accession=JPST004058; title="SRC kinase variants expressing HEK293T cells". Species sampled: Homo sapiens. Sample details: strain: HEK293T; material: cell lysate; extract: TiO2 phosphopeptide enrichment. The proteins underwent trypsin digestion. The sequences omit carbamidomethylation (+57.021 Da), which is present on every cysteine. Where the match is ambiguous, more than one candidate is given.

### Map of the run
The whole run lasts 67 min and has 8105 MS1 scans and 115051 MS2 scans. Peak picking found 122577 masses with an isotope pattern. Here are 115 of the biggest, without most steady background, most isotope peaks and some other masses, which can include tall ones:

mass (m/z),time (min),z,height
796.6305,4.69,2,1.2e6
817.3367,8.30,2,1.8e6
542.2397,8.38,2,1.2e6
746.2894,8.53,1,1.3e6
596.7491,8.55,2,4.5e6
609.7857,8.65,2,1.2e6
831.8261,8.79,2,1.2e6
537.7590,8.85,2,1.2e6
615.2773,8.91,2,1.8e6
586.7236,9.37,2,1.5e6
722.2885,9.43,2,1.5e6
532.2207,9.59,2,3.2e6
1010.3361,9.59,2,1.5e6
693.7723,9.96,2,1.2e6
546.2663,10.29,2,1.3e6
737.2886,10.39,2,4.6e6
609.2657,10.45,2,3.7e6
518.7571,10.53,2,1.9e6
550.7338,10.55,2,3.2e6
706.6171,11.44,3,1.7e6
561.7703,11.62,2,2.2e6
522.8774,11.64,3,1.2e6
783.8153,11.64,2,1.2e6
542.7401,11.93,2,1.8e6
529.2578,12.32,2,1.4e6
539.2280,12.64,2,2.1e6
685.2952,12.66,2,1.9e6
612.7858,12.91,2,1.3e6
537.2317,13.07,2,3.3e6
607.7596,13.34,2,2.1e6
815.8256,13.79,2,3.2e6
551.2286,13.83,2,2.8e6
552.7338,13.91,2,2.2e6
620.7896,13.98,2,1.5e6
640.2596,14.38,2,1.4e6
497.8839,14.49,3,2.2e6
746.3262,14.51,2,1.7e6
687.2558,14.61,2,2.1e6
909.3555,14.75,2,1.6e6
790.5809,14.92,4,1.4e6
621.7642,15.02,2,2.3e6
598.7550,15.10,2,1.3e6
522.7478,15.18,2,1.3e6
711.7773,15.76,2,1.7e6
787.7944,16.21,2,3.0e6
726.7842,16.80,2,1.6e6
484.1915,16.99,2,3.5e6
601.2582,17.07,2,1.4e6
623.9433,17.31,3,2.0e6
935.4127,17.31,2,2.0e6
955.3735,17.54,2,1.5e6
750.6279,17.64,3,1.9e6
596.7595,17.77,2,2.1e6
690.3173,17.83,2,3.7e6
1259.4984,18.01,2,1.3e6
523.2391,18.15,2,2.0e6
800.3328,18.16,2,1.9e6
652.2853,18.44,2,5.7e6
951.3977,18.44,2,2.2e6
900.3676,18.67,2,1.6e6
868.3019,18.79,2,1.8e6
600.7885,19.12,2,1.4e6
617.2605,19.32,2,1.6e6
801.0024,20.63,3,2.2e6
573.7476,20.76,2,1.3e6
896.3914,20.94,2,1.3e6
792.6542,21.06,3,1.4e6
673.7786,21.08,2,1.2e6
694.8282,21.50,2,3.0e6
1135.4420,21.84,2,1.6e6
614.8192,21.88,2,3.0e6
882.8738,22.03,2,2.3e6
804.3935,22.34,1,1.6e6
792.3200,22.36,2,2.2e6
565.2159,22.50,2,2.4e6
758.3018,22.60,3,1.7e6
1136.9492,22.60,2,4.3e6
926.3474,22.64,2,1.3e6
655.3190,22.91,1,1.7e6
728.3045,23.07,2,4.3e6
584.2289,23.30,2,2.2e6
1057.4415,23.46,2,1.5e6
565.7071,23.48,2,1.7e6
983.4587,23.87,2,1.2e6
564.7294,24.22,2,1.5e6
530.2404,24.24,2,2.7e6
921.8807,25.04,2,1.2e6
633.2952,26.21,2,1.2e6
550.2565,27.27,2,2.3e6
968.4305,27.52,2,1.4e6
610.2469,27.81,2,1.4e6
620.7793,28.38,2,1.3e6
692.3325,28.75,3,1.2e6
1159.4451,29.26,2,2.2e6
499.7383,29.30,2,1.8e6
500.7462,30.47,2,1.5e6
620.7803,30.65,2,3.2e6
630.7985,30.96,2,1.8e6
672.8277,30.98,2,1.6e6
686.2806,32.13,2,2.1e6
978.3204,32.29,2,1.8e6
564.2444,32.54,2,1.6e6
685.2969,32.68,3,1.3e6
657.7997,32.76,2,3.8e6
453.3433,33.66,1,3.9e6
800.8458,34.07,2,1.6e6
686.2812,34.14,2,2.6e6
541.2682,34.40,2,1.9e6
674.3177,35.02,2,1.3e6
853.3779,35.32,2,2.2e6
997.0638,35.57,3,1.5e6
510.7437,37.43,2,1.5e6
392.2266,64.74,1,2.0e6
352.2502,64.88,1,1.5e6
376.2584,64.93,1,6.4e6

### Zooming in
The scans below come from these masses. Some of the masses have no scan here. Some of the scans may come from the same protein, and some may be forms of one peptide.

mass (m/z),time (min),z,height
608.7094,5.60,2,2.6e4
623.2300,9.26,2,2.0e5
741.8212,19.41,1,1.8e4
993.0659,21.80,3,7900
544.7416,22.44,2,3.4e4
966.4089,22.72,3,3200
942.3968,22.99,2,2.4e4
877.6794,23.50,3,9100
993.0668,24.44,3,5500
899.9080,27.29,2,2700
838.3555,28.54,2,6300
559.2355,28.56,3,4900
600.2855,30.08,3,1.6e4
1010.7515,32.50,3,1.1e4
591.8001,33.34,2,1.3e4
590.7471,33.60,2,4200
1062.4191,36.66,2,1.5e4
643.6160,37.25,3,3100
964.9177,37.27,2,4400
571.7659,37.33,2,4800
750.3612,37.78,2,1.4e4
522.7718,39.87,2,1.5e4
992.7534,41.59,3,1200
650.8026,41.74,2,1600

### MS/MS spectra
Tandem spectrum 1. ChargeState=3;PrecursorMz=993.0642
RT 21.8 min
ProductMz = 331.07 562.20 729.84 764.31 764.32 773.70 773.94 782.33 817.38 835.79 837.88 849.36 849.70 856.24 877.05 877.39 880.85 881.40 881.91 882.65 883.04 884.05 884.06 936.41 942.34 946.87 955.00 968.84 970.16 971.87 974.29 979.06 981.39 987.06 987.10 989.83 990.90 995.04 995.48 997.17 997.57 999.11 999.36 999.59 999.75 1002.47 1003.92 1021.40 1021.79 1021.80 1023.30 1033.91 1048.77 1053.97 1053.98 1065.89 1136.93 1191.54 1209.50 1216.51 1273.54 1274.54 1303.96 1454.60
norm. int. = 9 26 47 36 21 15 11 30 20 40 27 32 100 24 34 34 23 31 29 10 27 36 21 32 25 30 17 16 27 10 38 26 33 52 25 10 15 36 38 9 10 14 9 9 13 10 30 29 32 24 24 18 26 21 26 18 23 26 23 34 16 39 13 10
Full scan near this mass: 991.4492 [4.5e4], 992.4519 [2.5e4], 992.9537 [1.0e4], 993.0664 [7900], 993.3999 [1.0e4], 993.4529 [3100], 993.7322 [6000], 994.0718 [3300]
Suggested sequence: Y[Phospho]STPTY[Phospho]TGGQSESHVQSASEDTVTER
Match confidence: low
Alternative assignments: YS[Phospho]TPTY[Phospho]TGGQSESHVQSASEDTVTER, very low; YST[Phospho]PTY[Phospho]TGGQSESHVQSASEDTVTER, very low
What each peak is under the best match: 331.07 [b2] | 729.84 [y13++] | 837.88 [y15++] | 849.36 [y23+++] | 881.40 [y16++] | 936.41 [y8] | 942.34 [b16++] | 974.29 [b7] | 987.06 [parent-H2O+++] | 1002.47 [y19++] | 1021.40 [b18++] | 1216.51 [y22-NH3++] | 1273.54 [y23++]

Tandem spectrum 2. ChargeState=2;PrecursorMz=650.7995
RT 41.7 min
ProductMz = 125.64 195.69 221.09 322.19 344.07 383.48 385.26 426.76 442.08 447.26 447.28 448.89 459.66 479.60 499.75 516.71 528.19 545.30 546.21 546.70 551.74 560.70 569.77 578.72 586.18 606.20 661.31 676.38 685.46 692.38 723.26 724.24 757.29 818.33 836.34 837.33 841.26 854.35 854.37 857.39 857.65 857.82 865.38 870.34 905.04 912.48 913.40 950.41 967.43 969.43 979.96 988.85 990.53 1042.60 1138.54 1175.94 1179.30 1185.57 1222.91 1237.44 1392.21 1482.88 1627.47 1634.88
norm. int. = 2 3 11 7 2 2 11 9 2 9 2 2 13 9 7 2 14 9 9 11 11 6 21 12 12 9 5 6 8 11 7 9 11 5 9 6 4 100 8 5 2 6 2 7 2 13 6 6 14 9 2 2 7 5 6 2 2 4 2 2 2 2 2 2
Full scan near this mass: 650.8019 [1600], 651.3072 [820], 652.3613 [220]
Suggested sequence: YGLLPSHASY[Phospho]L
Match confidence: fairly high
Alternative assignments: n/a
What each peak is: 221.09 [b2] | 447.26 [b4] | 723.26 [int(PSHASY[Phospho])] | 757.29 [y6] | 836.34 [y7-H2O] | 854.35 [y7] | 967.43 [y8]

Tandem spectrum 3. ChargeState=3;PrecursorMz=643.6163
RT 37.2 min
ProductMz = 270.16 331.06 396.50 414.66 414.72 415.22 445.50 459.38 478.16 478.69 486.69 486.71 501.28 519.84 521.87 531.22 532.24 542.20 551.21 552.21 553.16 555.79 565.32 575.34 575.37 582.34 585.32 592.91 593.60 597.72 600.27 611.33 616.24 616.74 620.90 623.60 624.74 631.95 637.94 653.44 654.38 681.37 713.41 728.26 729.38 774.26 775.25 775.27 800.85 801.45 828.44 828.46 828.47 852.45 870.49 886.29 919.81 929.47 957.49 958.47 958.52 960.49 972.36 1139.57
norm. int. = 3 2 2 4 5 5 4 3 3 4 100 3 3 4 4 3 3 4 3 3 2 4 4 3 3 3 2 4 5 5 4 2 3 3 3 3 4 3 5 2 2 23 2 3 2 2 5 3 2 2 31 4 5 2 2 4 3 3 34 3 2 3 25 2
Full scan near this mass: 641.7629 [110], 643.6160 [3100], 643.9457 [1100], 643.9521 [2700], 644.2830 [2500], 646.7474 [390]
Suggested sequence: DIRPGAAFEPTY[Phospho]IY[Phospho]R
Match confidence: fairly high
Alternative assignments: n/a
What each peak is: 414.72 [b8++] | 415.22 [b8++ M+1] | 486.69 [y6++] | 542.20 [y7-H2O++] | 551.21 [y7++] | 624.74 [y8++] | 637.94 [parent-NH3+++] | 681.37 [b7] | 774.26 [y4] | 828.44 [b8] | 957.49 [b9] | 972.36 [y6]

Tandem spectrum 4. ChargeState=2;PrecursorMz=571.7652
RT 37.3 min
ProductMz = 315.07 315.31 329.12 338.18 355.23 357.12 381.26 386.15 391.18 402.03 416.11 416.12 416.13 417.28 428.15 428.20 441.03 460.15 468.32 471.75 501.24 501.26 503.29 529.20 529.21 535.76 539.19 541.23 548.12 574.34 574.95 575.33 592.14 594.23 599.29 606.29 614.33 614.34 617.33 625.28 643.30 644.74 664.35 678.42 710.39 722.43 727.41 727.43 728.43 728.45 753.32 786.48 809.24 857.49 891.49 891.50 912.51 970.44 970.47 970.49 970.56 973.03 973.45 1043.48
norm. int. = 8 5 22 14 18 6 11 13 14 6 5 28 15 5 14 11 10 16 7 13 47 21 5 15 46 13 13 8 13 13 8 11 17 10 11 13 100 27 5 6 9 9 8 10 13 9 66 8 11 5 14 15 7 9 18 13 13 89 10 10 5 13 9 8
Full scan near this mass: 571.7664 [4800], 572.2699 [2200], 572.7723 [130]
Suggested sequence: TAY[Phospho]LLYYR
Match confidence: high
Alternative assignments: n/a
What each peak is: 338.18 [y2] | 416.12 [b3] | 428.15 [int(AY[Phospho]L)] | 501.24 [y3] | 529.21 [b4] | 614.33 [y4] | 710.39 [y5-NH3] | 727.41 [y5] | 970.44 [y6]

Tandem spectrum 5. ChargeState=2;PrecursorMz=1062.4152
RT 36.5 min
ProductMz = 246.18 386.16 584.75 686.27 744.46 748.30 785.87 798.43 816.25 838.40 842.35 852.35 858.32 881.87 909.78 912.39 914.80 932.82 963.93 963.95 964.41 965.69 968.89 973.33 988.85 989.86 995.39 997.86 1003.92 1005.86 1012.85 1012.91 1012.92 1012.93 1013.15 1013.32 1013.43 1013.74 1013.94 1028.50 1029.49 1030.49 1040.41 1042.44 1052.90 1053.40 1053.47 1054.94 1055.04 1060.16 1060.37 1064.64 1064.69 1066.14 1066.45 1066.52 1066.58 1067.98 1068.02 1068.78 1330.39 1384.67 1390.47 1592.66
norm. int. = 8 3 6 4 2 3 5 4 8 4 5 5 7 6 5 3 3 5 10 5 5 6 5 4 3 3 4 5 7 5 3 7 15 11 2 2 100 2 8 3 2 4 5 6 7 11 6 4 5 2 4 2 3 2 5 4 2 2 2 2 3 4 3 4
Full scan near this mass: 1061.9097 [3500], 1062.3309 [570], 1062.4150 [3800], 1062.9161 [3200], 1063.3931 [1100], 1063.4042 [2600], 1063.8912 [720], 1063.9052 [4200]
Suggested sequence: unknown

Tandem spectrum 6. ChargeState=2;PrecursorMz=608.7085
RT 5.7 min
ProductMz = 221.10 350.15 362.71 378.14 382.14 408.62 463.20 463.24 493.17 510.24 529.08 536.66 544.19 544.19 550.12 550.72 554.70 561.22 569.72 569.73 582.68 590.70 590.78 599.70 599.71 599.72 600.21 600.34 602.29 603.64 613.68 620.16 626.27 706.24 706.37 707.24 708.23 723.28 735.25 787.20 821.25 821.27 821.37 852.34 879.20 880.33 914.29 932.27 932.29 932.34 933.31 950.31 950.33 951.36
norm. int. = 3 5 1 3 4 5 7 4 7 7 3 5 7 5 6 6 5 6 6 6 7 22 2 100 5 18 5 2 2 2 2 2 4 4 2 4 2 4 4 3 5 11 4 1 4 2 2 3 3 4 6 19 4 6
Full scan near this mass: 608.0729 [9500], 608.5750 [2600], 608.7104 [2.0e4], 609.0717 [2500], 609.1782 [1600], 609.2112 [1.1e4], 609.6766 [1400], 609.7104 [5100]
Suggested sequence: EHEDY[Phospho]CGAR
Match confidence: high
Alternative assignments: n/a
What each peak is: 378.14 [b3-H2O] | 382.14 [int(HED)] | 493.17 [b4-H2O] | 544.19 [y8++] | 599.70 [parent-H2O++] | 706.24 [y5] | 821.27 [y6] | 932.29 [y7-H2O] | 950.31 [y7]

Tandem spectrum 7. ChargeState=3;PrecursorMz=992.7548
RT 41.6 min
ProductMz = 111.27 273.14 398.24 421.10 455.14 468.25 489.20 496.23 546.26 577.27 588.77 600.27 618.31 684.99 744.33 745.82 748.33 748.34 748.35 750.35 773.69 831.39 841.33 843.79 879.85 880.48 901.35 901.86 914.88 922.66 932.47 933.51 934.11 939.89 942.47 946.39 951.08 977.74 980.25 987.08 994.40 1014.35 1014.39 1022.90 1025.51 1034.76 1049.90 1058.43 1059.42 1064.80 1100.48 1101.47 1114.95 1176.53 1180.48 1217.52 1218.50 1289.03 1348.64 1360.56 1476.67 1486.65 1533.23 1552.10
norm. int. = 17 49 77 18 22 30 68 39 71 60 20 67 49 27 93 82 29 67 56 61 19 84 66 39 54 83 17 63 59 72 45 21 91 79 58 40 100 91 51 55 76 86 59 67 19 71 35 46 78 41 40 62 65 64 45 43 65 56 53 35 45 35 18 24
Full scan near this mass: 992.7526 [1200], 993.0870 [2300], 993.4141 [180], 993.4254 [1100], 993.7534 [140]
Suggested sequence: QEPLGSDSEGVNCLAY[Phospho]DEAIMAQQDR
Match confidence: low
Alternative assignments: n/a
What each peak is: 468.25 [b4] | 546.26 [y4] | 588.77 [y10++] | 600.27 [y5-NH3] | 745.82 [y12++] | 748.34 [y6] | 932.47 [y8] | 987.08 [parent-NH3+++] | 1176.53 [y10] | 1486.65 [b14]

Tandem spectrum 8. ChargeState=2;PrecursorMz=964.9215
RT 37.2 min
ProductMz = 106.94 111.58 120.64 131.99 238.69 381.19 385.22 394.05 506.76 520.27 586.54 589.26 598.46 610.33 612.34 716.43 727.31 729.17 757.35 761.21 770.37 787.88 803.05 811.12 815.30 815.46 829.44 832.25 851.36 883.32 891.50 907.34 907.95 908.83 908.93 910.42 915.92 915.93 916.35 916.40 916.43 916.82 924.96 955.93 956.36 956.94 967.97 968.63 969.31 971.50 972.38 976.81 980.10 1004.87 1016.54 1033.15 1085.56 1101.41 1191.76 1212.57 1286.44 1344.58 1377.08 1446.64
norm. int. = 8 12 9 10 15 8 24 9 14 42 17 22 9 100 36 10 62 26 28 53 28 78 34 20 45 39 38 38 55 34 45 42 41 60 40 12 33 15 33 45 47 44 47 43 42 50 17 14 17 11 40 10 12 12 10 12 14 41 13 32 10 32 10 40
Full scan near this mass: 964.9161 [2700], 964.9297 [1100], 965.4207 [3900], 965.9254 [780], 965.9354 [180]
Suggested sequence: DIRPGAAFEPT[Phospho]Y[Phospho]IYR
Match confidence: very low
Alternative assignments: DIRPGAAFEPTY[Phospho]IY[Phospho]R, very low; DIRPGAAFEPT[Phospho]YIY[Phospho]R, very low
What each peak is under the best match: 385.22 [b3] | 610.33 [b6] | 915.93 [parent-H3PO4++] | 955.93 [parent-H2O++] | 1101.41 [y7] | 1446.64 [y12-H3PO4]

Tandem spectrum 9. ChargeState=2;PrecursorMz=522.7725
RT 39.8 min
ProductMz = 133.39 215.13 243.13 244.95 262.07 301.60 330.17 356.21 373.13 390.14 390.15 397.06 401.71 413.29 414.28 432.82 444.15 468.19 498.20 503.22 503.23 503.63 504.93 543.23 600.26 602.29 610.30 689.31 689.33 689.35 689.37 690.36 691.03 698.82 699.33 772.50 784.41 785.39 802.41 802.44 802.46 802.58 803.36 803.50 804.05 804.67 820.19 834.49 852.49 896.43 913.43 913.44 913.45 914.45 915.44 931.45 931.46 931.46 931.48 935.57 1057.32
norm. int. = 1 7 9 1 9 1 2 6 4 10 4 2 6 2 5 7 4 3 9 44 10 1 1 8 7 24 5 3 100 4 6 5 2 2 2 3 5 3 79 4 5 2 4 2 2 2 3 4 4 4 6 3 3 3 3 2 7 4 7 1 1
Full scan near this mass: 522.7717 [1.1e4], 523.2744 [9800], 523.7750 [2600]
Suggested sequence: LELSVLY[Phospho]K
Match confidence: high
Alternative assignments: n/a
What each peak is: 330.17 [int(ELS)] | 356.21 [b3] | 390.14 [y2] | 401.71 [y6++] | 503.22 [y3] | 543.23 [int(SVLY[Phospho])] | 602.29 [y4] | 689.33 [y5] | 784.41 [y6-H2O] | 802.41 [y6] | 913.44 [y7-H2O] | 931.46 [y7]

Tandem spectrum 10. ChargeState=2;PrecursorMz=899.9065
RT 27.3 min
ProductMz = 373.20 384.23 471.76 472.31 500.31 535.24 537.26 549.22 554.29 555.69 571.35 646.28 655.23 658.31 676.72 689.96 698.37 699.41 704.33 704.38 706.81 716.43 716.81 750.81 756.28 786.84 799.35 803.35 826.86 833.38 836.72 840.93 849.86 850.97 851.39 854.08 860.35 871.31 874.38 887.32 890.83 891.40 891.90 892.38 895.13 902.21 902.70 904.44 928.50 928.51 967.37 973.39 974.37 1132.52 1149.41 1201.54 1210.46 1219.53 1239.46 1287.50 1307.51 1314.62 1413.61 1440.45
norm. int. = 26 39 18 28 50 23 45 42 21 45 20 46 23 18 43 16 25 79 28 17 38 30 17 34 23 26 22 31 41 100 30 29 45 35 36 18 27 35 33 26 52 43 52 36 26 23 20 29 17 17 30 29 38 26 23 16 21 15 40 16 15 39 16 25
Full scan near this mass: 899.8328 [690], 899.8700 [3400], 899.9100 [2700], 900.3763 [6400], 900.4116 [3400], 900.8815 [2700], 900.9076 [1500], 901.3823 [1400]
Suggested sequence: SSVLIAQQTDTS[Phospho]DPEK
Match confidence: medium
Alternative assignments: SSVLIAQQTDT[Phospho]SDPEK, very low
What each peak is under the best match: 373.20 [y3] | 472.31 [a5] | 500.31 [b5] | 571.35 [b6] | 655.23 [y5] | 658.31 [y6-H3PO4] | 699.41 [b7] | 706.81 [y12++] | 756.28 [y6] | 871.31 [y7] | 874.38 [y8-H3PO4] | 891.40 [parent-NH3++] | 891.90 [parent-NH3++ M+1] | 928.51 [b9] | 1201.54 [y11-H3PO4] | 1210.46 [y10-H2O] | 1314.62 [y12-H3PO4]

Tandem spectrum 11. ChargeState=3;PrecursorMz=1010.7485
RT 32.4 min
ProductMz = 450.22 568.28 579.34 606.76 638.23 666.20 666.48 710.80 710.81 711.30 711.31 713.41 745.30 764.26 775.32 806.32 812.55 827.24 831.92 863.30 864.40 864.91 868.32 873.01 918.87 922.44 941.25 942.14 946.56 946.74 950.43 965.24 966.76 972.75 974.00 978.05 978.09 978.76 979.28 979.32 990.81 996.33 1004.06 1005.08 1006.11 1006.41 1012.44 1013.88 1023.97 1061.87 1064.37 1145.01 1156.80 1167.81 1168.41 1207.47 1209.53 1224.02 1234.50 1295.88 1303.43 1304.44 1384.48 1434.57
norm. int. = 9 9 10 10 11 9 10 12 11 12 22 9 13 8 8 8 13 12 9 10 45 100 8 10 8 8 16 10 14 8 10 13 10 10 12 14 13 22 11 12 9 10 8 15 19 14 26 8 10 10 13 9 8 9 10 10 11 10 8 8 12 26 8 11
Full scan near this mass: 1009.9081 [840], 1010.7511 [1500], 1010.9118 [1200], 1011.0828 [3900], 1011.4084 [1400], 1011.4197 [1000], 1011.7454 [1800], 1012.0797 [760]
Suggested sequence: ERECS[Phospho]PSS[Phospho]PLPPLPEDEEGSEVTNSK
Match confidence: low
Alternative assignments: ERECS[Phospho]PS[Phospho]SPLPPLPEDEEGSEVTNSK, very low; ERECSPS[Phospho]S[Phospho]PLPPLPEDEEGSEVTNSK, very low
What each peak is under the best match: 710.81 [y13++] | 711.30 [y13++ M+1] | 864.40 [y16++] | 918.87 [b15++] | 950.43 [y9] | 978.09 [parent-H3PO4+++] | 1005.08 [parent-NH3+++] | 1145.01 [y21++] | 1303.43 [b10]

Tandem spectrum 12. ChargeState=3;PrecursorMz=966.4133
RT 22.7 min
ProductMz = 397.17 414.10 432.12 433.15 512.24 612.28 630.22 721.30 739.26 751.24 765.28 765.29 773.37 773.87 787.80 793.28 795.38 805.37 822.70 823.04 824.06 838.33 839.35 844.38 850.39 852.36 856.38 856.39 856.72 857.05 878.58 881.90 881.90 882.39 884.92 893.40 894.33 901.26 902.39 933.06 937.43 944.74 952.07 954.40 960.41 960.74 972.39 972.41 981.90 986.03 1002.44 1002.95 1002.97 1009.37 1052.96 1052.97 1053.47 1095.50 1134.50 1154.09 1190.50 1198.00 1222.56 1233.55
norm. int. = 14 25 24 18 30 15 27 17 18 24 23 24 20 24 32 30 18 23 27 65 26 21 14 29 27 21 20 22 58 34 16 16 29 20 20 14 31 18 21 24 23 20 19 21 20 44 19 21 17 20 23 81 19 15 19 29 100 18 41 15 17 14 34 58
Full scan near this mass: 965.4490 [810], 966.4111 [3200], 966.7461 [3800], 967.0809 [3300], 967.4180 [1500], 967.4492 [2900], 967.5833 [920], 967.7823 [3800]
Suggested sequence: Y[Phospho]STPTYTGGQSESHVQSASEDTVTER
Match confidence: low
Alternative assignments: n/a
What each peak is: 414.10 [b3-H2O] | 432.12 [b3] | 433.15 [int(SEDT)] | 630.22 [b5] | 765.28 [a6] | 773.37 [y14++] | 793.28 [b6] | 822.70 [y23+++] | 823.04 [y23+++ M+1] | 838.33 [b15++] | 856.39 [y24+++] | 856.72 [y24+++ M+1] | 894.33 [b7] | 960.41 [parent-H2O+++] | 960.74 [parent-NH3+++] | 972.39 [b18-H2O++] | 1002.44 [y19++] | 1052.97 [y20++] | 1134.50 [y21++] | 1222.56 [y11] | 1233.55 [y23++]

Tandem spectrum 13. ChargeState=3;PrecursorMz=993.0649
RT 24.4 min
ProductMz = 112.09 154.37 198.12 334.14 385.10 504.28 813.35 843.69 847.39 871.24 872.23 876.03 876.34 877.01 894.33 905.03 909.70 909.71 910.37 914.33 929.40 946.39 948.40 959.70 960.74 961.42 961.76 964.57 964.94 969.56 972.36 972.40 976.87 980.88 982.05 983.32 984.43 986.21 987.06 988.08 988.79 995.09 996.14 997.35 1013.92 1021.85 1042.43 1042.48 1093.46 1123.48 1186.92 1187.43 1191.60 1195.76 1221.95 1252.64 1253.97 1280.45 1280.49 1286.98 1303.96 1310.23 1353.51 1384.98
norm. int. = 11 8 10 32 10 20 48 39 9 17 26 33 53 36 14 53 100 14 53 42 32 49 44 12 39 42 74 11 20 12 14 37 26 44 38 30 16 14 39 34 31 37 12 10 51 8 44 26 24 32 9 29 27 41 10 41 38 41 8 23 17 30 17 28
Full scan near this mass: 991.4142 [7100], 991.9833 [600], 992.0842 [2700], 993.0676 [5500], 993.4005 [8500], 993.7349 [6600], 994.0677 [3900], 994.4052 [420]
Suggested sequence: YSTPTY[Phospho]TGGQSESHVQS[Phospho]ASEDTVTER
Match confidence: low
Alternative assignments: YSTPTY[Phospho]TGGQSESHVQSAS[Phospho]EDTVTER, very low; YST[Phospho]PTYTGGQSESHVQS[Phospho]ASEDTVTER, very low
What each peak is under the best match: 334.14 [b3-H2O] | 504.28 [y4] | 813.35 [y14++] | 894.33 [b7] | 909.70 [y24+++] | 964.94 [y18-H3PO4++] | 972.40 [b18-H3PO4++] | 976.87 [b17-H2O++] | 987.06 [parent-H2O+++] | 1013.92 [y18++] | 1042.43 [y19++] | 1186.92 [b21++] | 1286.98 [b23++]

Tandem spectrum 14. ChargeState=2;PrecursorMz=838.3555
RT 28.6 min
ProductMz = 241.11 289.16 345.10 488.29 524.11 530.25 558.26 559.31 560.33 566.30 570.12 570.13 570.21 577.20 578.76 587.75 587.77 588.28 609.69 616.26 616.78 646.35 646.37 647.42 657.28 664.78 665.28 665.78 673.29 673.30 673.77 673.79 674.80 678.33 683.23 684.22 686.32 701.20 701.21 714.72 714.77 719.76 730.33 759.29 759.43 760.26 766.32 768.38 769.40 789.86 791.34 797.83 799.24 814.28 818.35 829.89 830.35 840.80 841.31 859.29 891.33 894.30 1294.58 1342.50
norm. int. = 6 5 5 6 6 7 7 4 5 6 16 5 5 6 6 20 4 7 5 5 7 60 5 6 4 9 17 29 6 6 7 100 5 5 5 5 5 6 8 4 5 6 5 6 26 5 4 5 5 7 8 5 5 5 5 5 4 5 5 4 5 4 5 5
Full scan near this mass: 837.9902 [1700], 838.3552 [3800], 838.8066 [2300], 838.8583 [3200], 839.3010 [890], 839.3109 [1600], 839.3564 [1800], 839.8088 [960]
Suggested sequence: YGIY[Phospho]AVENEHMNR
Match confidence: medium
Alternative assignments: n/a
What each peak is: 289.16 [y2] | 577.20 [b4] | 686.32 [y5] | 1342.50 [y10]

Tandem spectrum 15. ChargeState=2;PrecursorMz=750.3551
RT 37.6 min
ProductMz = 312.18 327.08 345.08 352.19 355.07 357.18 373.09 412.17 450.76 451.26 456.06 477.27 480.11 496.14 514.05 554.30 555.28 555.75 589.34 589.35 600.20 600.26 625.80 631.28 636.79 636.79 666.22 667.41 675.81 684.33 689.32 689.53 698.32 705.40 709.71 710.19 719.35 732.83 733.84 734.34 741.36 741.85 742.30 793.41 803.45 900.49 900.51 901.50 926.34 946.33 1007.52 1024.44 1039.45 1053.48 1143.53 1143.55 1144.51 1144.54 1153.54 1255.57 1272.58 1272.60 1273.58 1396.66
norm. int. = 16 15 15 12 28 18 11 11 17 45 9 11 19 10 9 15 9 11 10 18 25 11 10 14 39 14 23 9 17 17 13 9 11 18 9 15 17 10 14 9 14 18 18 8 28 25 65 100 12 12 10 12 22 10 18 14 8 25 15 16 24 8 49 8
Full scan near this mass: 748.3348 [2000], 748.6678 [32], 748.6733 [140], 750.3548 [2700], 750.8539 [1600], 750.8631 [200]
Suggested sequence: NIEY[Phospho]PVDLEISK
Match confidence: high
Alternative assignments: n/a
What each peak is: 357.18 [b3] | 450.76 [y8++] | 589.35 [y5] | 600.20 [b4] | 636.79 [y10++] | 684.33 [y11-H2O++] | 741.36 [parent-H2O++] | 741.85 [parent-NH3++] | 803.45 [y7] | 900.51 [y8] | 1024.44 [b8] | 1143.53 [y9] | 1144.54 [y9 M+1] | 1255.57 [y10-NH3] | 1272.58 [y10]

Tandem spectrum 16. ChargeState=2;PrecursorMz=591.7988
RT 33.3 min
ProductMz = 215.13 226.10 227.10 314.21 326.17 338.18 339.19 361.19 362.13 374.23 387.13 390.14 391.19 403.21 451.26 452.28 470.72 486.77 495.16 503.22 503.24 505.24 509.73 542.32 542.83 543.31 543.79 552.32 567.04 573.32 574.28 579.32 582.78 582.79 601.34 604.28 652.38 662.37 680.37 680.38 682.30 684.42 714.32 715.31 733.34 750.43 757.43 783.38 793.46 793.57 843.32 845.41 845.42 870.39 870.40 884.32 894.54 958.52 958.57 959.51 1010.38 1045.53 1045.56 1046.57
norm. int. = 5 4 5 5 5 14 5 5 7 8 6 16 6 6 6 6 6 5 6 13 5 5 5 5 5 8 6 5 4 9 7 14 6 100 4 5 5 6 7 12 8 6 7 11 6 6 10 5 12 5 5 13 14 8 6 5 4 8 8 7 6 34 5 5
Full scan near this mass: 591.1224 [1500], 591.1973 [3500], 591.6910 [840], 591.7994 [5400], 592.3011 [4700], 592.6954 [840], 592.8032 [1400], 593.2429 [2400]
Suggested sequence: HSLLQTLY[Phospho]K
Match confidence: high
Alternative assignments: n/a
What each peak is: 314.21 [int(SLL)] | 338.18 [b3] | 390.14 [y2] | 451.26 [b4] | 503.22 [y3] | 509.73 [b8-H2O++] | 579.32 [b5] | 582.79 [parent-H2O++] | 604.28 [y4] | 652.38 [a6] | 662.37 [b6-H2O] | 680.38 [b6] | 714.32 [y5-H2O] | 715.31 [y5-NH3] | 793.46 [b7] | 845.42 [y6] | 958.52 [y7] | 1045.53 [y8]

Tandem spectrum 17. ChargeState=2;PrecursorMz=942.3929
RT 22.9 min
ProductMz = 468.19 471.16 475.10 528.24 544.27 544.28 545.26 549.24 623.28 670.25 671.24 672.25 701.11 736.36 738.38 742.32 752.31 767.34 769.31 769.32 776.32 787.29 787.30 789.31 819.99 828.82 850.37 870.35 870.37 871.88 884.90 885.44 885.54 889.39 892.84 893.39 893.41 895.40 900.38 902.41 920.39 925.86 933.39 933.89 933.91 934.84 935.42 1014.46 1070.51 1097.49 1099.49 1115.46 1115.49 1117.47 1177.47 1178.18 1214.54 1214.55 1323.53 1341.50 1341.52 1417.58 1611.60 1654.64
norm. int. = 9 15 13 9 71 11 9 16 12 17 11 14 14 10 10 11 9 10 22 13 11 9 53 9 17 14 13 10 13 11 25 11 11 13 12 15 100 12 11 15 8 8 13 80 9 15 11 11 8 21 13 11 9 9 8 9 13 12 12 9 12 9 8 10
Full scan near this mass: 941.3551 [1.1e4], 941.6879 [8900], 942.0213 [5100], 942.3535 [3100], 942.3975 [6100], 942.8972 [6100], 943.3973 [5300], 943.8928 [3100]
Suggested sequence: KTSAS[Phospho]DVTNIY[Phospho]PGDAGK
Match confidence: low
Alternative assignments: KTS[Phospho]ASDVTNIY[Phospho]PGDAGK, low; KT[Phospho]SASDVTNIY[Phospho]PGDAGK, very low
What each peak is under the best match: 544.27 [y6] | 549.24 [b10++] | 670.25 [b6] | 769.31 [b7] | 787.30 [y7] | 870.37 [b8] | 893.41 [parent-H3PO4++] | 900.38 [y8] | 933.39 [parent-H2O++] | 933.89 [parent-NH3++] | 1097.49 [b10] | 1115.49 [y10] | 1214.55 [y11] | 1654.64 [y15]

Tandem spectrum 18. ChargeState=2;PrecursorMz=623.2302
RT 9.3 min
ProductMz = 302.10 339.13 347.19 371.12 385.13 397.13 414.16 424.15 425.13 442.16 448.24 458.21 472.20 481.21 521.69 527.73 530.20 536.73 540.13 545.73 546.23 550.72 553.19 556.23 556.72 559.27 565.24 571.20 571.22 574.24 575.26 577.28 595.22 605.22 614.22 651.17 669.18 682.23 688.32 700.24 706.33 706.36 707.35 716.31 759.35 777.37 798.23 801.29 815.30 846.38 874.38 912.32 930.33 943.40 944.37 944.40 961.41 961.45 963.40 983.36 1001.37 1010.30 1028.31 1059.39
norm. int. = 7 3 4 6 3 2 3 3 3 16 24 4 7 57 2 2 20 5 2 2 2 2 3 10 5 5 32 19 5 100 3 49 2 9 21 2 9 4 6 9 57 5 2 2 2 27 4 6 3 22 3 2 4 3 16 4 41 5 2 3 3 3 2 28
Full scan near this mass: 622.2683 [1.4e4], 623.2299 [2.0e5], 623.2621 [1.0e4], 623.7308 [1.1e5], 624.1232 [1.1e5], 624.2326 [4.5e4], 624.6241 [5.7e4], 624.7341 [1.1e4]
Suggested sequence: unidentified

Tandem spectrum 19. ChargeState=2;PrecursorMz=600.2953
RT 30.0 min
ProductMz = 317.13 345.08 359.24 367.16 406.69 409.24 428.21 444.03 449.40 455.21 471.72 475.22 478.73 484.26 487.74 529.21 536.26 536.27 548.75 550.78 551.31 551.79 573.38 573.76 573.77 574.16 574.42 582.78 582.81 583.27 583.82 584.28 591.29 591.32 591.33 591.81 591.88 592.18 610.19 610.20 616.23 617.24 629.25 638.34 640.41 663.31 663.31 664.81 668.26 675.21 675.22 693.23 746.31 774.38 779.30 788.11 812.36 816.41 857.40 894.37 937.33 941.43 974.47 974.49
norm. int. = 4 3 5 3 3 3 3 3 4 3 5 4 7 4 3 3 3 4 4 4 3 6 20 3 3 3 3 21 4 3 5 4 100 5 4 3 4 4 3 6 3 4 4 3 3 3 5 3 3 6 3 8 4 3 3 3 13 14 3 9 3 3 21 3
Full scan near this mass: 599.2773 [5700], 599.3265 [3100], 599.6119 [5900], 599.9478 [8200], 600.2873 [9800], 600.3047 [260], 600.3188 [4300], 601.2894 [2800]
Suggested sequence: QPGTY[Phospho]TLALR
Match confidence: high
Alternative assignments: n/a
What each peak is: 359.24 [y3] | 367.16 [b4-NH3] | 478.73 [y8-H2O++] | 487.74 [y8++] | 529.21 [int(Y[Phospho]TLA)] | 536.27 [y9++] | 551.31 [parent-H3PO4++] | 573.38 [y5] | 591.29 [parent-H2O++] | 610.19 [b5-NH3] | 816.41 [y6] | 894.37 [b8-H2O] | 974.47 [y8]

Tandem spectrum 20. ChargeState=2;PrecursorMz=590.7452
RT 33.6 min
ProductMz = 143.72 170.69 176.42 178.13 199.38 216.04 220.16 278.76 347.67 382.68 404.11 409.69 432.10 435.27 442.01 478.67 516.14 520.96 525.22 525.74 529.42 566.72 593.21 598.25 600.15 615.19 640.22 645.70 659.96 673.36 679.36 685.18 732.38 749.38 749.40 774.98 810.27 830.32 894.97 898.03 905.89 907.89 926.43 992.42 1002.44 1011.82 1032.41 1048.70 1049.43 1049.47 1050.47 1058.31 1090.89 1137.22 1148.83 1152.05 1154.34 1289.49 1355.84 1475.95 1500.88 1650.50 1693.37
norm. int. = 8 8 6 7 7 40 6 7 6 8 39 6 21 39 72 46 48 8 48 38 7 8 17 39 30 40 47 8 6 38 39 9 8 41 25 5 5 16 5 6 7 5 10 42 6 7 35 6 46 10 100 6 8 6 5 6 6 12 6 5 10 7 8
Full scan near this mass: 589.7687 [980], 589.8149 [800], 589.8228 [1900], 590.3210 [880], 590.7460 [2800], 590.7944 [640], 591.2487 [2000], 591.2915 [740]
Suggested sequence: MGY[Phospho]ANEFLR
Match confidence: high
Alternative assignments: n/a
What each peak is: 216.04 [Y(ph) immonium] | 404.11 [a3] | 432.10 [b3] | 435.27 [y3] | 525.22 [y8++] | 600.15 [b5-NH3] | 749.40 [y6] | 992.42 [y7] | 1032.41 [y8-NH3] | 1049.43 [y8]

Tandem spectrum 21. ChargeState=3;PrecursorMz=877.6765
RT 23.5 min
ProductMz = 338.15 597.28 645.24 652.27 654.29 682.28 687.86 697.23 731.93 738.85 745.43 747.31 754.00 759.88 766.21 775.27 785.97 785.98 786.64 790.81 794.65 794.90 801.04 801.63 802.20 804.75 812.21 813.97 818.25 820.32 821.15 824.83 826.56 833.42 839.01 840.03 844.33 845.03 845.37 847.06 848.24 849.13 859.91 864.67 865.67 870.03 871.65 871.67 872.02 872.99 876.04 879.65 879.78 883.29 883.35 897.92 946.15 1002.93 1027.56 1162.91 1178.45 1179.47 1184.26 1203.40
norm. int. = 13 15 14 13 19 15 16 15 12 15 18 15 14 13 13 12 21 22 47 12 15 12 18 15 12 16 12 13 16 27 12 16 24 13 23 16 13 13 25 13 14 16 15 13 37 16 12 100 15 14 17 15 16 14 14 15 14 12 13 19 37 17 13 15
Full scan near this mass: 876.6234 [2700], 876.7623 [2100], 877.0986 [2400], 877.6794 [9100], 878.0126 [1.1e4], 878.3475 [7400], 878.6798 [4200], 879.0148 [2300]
Suggested sequence: SSTPSS[Phospho]PTGTSSS[Phospho]DSGGHHIGWGER
Match confidence: very low
Alternative assignments: SSTPSS[Phospho]PTGTS[Phospho]SSDSGGHHIGWGER, very low; SSTPSS[Phospho]PTGTSS[Phospho]SDSGGHHIGWGER, very low; SSTPSS[Phospho]PTGTSSSDS[Phospho]GGHHIGWGER, very low
What each peak is under the best match: 654.29 [y12++] | 785.97 [y22+++] | 824.83 [y15++] | 845.03 [parent-H3PO4+++] | 845.37 [parent-H3PO4+++ M+1] | 871.67 [parent-H2O+++] | 1002.93 [y19++] | 1178.45 [y22++]

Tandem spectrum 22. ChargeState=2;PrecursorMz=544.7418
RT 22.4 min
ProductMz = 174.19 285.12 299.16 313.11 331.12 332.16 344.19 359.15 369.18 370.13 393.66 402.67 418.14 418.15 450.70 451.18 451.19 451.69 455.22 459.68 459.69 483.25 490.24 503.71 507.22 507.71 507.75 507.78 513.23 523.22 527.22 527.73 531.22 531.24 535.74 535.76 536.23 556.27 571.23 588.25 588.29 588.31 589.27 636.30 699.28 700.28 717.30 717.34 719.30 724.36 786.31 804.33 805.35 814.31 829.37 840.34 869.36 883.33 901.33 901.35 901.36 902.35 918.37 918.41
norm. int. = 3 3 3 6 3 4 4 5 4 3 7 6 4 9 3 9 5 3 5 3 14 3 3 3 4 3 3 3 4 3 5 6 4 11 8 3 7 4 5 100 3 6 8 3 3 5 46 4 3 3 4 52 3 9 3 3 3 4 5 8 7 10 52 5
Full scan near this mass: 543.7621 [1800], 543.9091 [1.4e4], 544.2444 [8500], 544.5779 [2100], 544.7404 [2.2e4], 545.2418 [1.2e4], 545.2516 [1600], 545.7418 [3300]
Suggested sequence: GLNSEGLY[Phospho]R
Match confidence: high
Alternative assignments: n/a
What each peak is: 359.15 [y5++] | 393.66 [y6-H2O++] | 402.67 [y6++] | 418.15 [y2] | 451.18 [y7-NH3++] | 459.69 [y7++] | 507.22 [y8-H2O++] | 507.71 [y8-NH3++] | 531.24 [y3] | 535.74 [parent-H2O++] | 536.23 [parent-NH3++] | 571.23 [y4-NH3] | 588.25 [y4] | 699.28 [y5-H2O] | 717.30 [y5] | 786.31 [y6-H2O] | 804.33 [y6] | 901.35 [y7-NH3] | 918.37 [y7]

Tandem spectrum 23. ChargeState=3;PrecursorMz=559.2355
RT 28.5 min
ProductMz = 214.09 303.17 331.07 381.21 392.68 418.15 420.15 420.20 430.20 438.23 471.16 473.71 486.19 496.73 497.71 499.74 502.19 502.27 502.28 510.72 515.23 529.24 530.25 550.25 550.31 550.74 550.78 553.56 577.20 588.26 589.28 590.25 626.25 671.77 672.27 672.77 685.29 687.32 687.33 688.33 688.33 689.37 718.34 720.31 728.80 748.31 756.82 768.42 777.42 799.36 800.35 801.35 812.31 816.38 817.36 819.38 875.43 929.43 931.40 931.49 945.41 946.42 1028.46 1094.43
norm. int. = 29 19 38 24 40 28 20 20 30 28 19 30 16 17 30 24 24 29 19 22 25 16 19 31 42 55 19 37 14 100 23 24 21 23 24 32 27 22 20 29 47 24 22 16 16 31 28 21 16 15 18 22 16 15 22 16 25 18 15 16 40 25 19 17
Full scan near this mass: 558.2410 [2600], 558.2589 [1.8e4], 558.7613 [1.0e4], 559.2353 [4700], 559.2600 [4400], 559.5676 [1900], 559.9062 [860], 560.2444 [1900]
Suggested sequence: YGIY[Phospho]AVENEHMNR
Match confidence: fairly high
Alternative assignments: n/a
What each peak is: 420.20 [y3] | 550.25 [y9++] | 553.56 [parent-NH3+++] | 577.20 [b4] | 671.77 [y10++] | 672.27 [y10++ M+1] | 672.77 [y10++ M+2] | 748.31 [y12-NH3++] | 756.82 [y12++] | 800.35 [y6] | 1028.46 [y8]

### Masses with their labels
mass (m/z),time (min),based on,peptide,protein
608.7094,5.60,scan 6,EHEDY[Phospho]CGAR,TRAFD1
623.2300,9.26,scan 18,unknown,-
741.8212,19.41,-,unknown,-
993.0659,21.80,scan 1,Y[Phospho]STPTY[Phospho]TGGQSESHVQSASEDTVTER (uncertain),"TRMT1L, if the peptide is right"
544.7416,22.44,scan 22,GLNSEGLY[Phospho]R,CHN1
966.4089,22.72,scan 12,Y[Phospho]STPTYTGGQSESHVQSASEDTVTER (uncertain),"TRMT1L, if the peptide is right"
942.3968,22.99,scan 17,KTSAS[Phospho]DVTNIY[Phospho]PGDAGK (site uncertain),RAB3GAP1
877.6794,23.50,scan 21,SSTPSS[Phospho]PTGTSSS[Phospho]DSGGHHIGWGER (only a guess),"PHKA2, if the peptide is right"
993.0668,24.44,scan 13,YSTPTY[Phospho]TGGQSESHVQS[Phospho]ASEDTVTER (only a guess),"TRMT1L, if the peptide is right"
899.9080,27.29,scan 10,SSVLIAQQTDTS[Phospho]DPEK (site uncertain),RANGAP1
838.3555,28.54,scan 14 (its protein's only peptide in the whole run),YGIY[Phospho]AVENEHMNR (uncertain),"VTI1B, if the peptide is right (rests on one peptide)"
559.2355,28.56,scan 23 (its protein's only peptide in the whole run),YGIY[Phospho]AVENEHMNR,VTI1B (rests on one peptide)
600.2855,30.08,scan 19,QPGTY[Phospho]TLALR,CHN1
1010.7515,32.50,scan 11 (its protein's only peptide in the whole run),ERECS[Phospho]PSS[Phospho]PLPPLPEDEEGSEVTNSK (only a guess),"LIN37, if the peptide is right (rests on one peptide)"
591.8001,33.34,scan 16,HSLLQTLY[Phospho]K,RANGAP1
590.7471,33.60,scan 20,MGY[Phospho]ANEFLR,PHC3
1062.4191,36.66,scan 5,unknown,-
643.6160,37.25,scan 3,DIRPGAAFEPTY[Phospho]IY[Phospho]R,USP10
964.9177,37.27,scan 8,DIRPGAAFEPT[Phospho]Y[Phospho]IYR (only a guess),"USP10, if the peptide is right"
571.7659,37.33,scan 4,TAY[Phospho]LLYYR,USP10
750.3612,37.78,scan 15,NIEY[Phospho]PVDLEISK,USP10
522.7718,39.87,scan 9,LELSVLY[Phospho]K,OTUB1
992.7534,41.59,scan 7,QEPLGSDSEGVNCLAY[Phospho]DEAIMAQQDR (uncertain),"OTUB1, if the peptide is right"
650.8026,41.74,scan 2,YGLLPSHASY[Phospho]L,YRDC

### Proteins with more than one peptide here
- Scans 3, 4 and 15: 3 peptides of Ubiquitin carboxyl-terminal hydrolase 10 (USP10, Q14694). These scans cover residues 492-506, 703-714 and 786-793 of its 798 residues. Scan 8 may belong here too.
- Scans 10 and 16: 2 peptides of Ran GTPase-activating protein 1 (RANGAP1, P46060). These scans cover residues 453-468 and 578-586 of its 587 residues.
- Scans 19 and 22: 2 peptides of N-chimaerin (CHN1, P15882). These scans cover residues 78-87 and 296-304 of its 459 residues.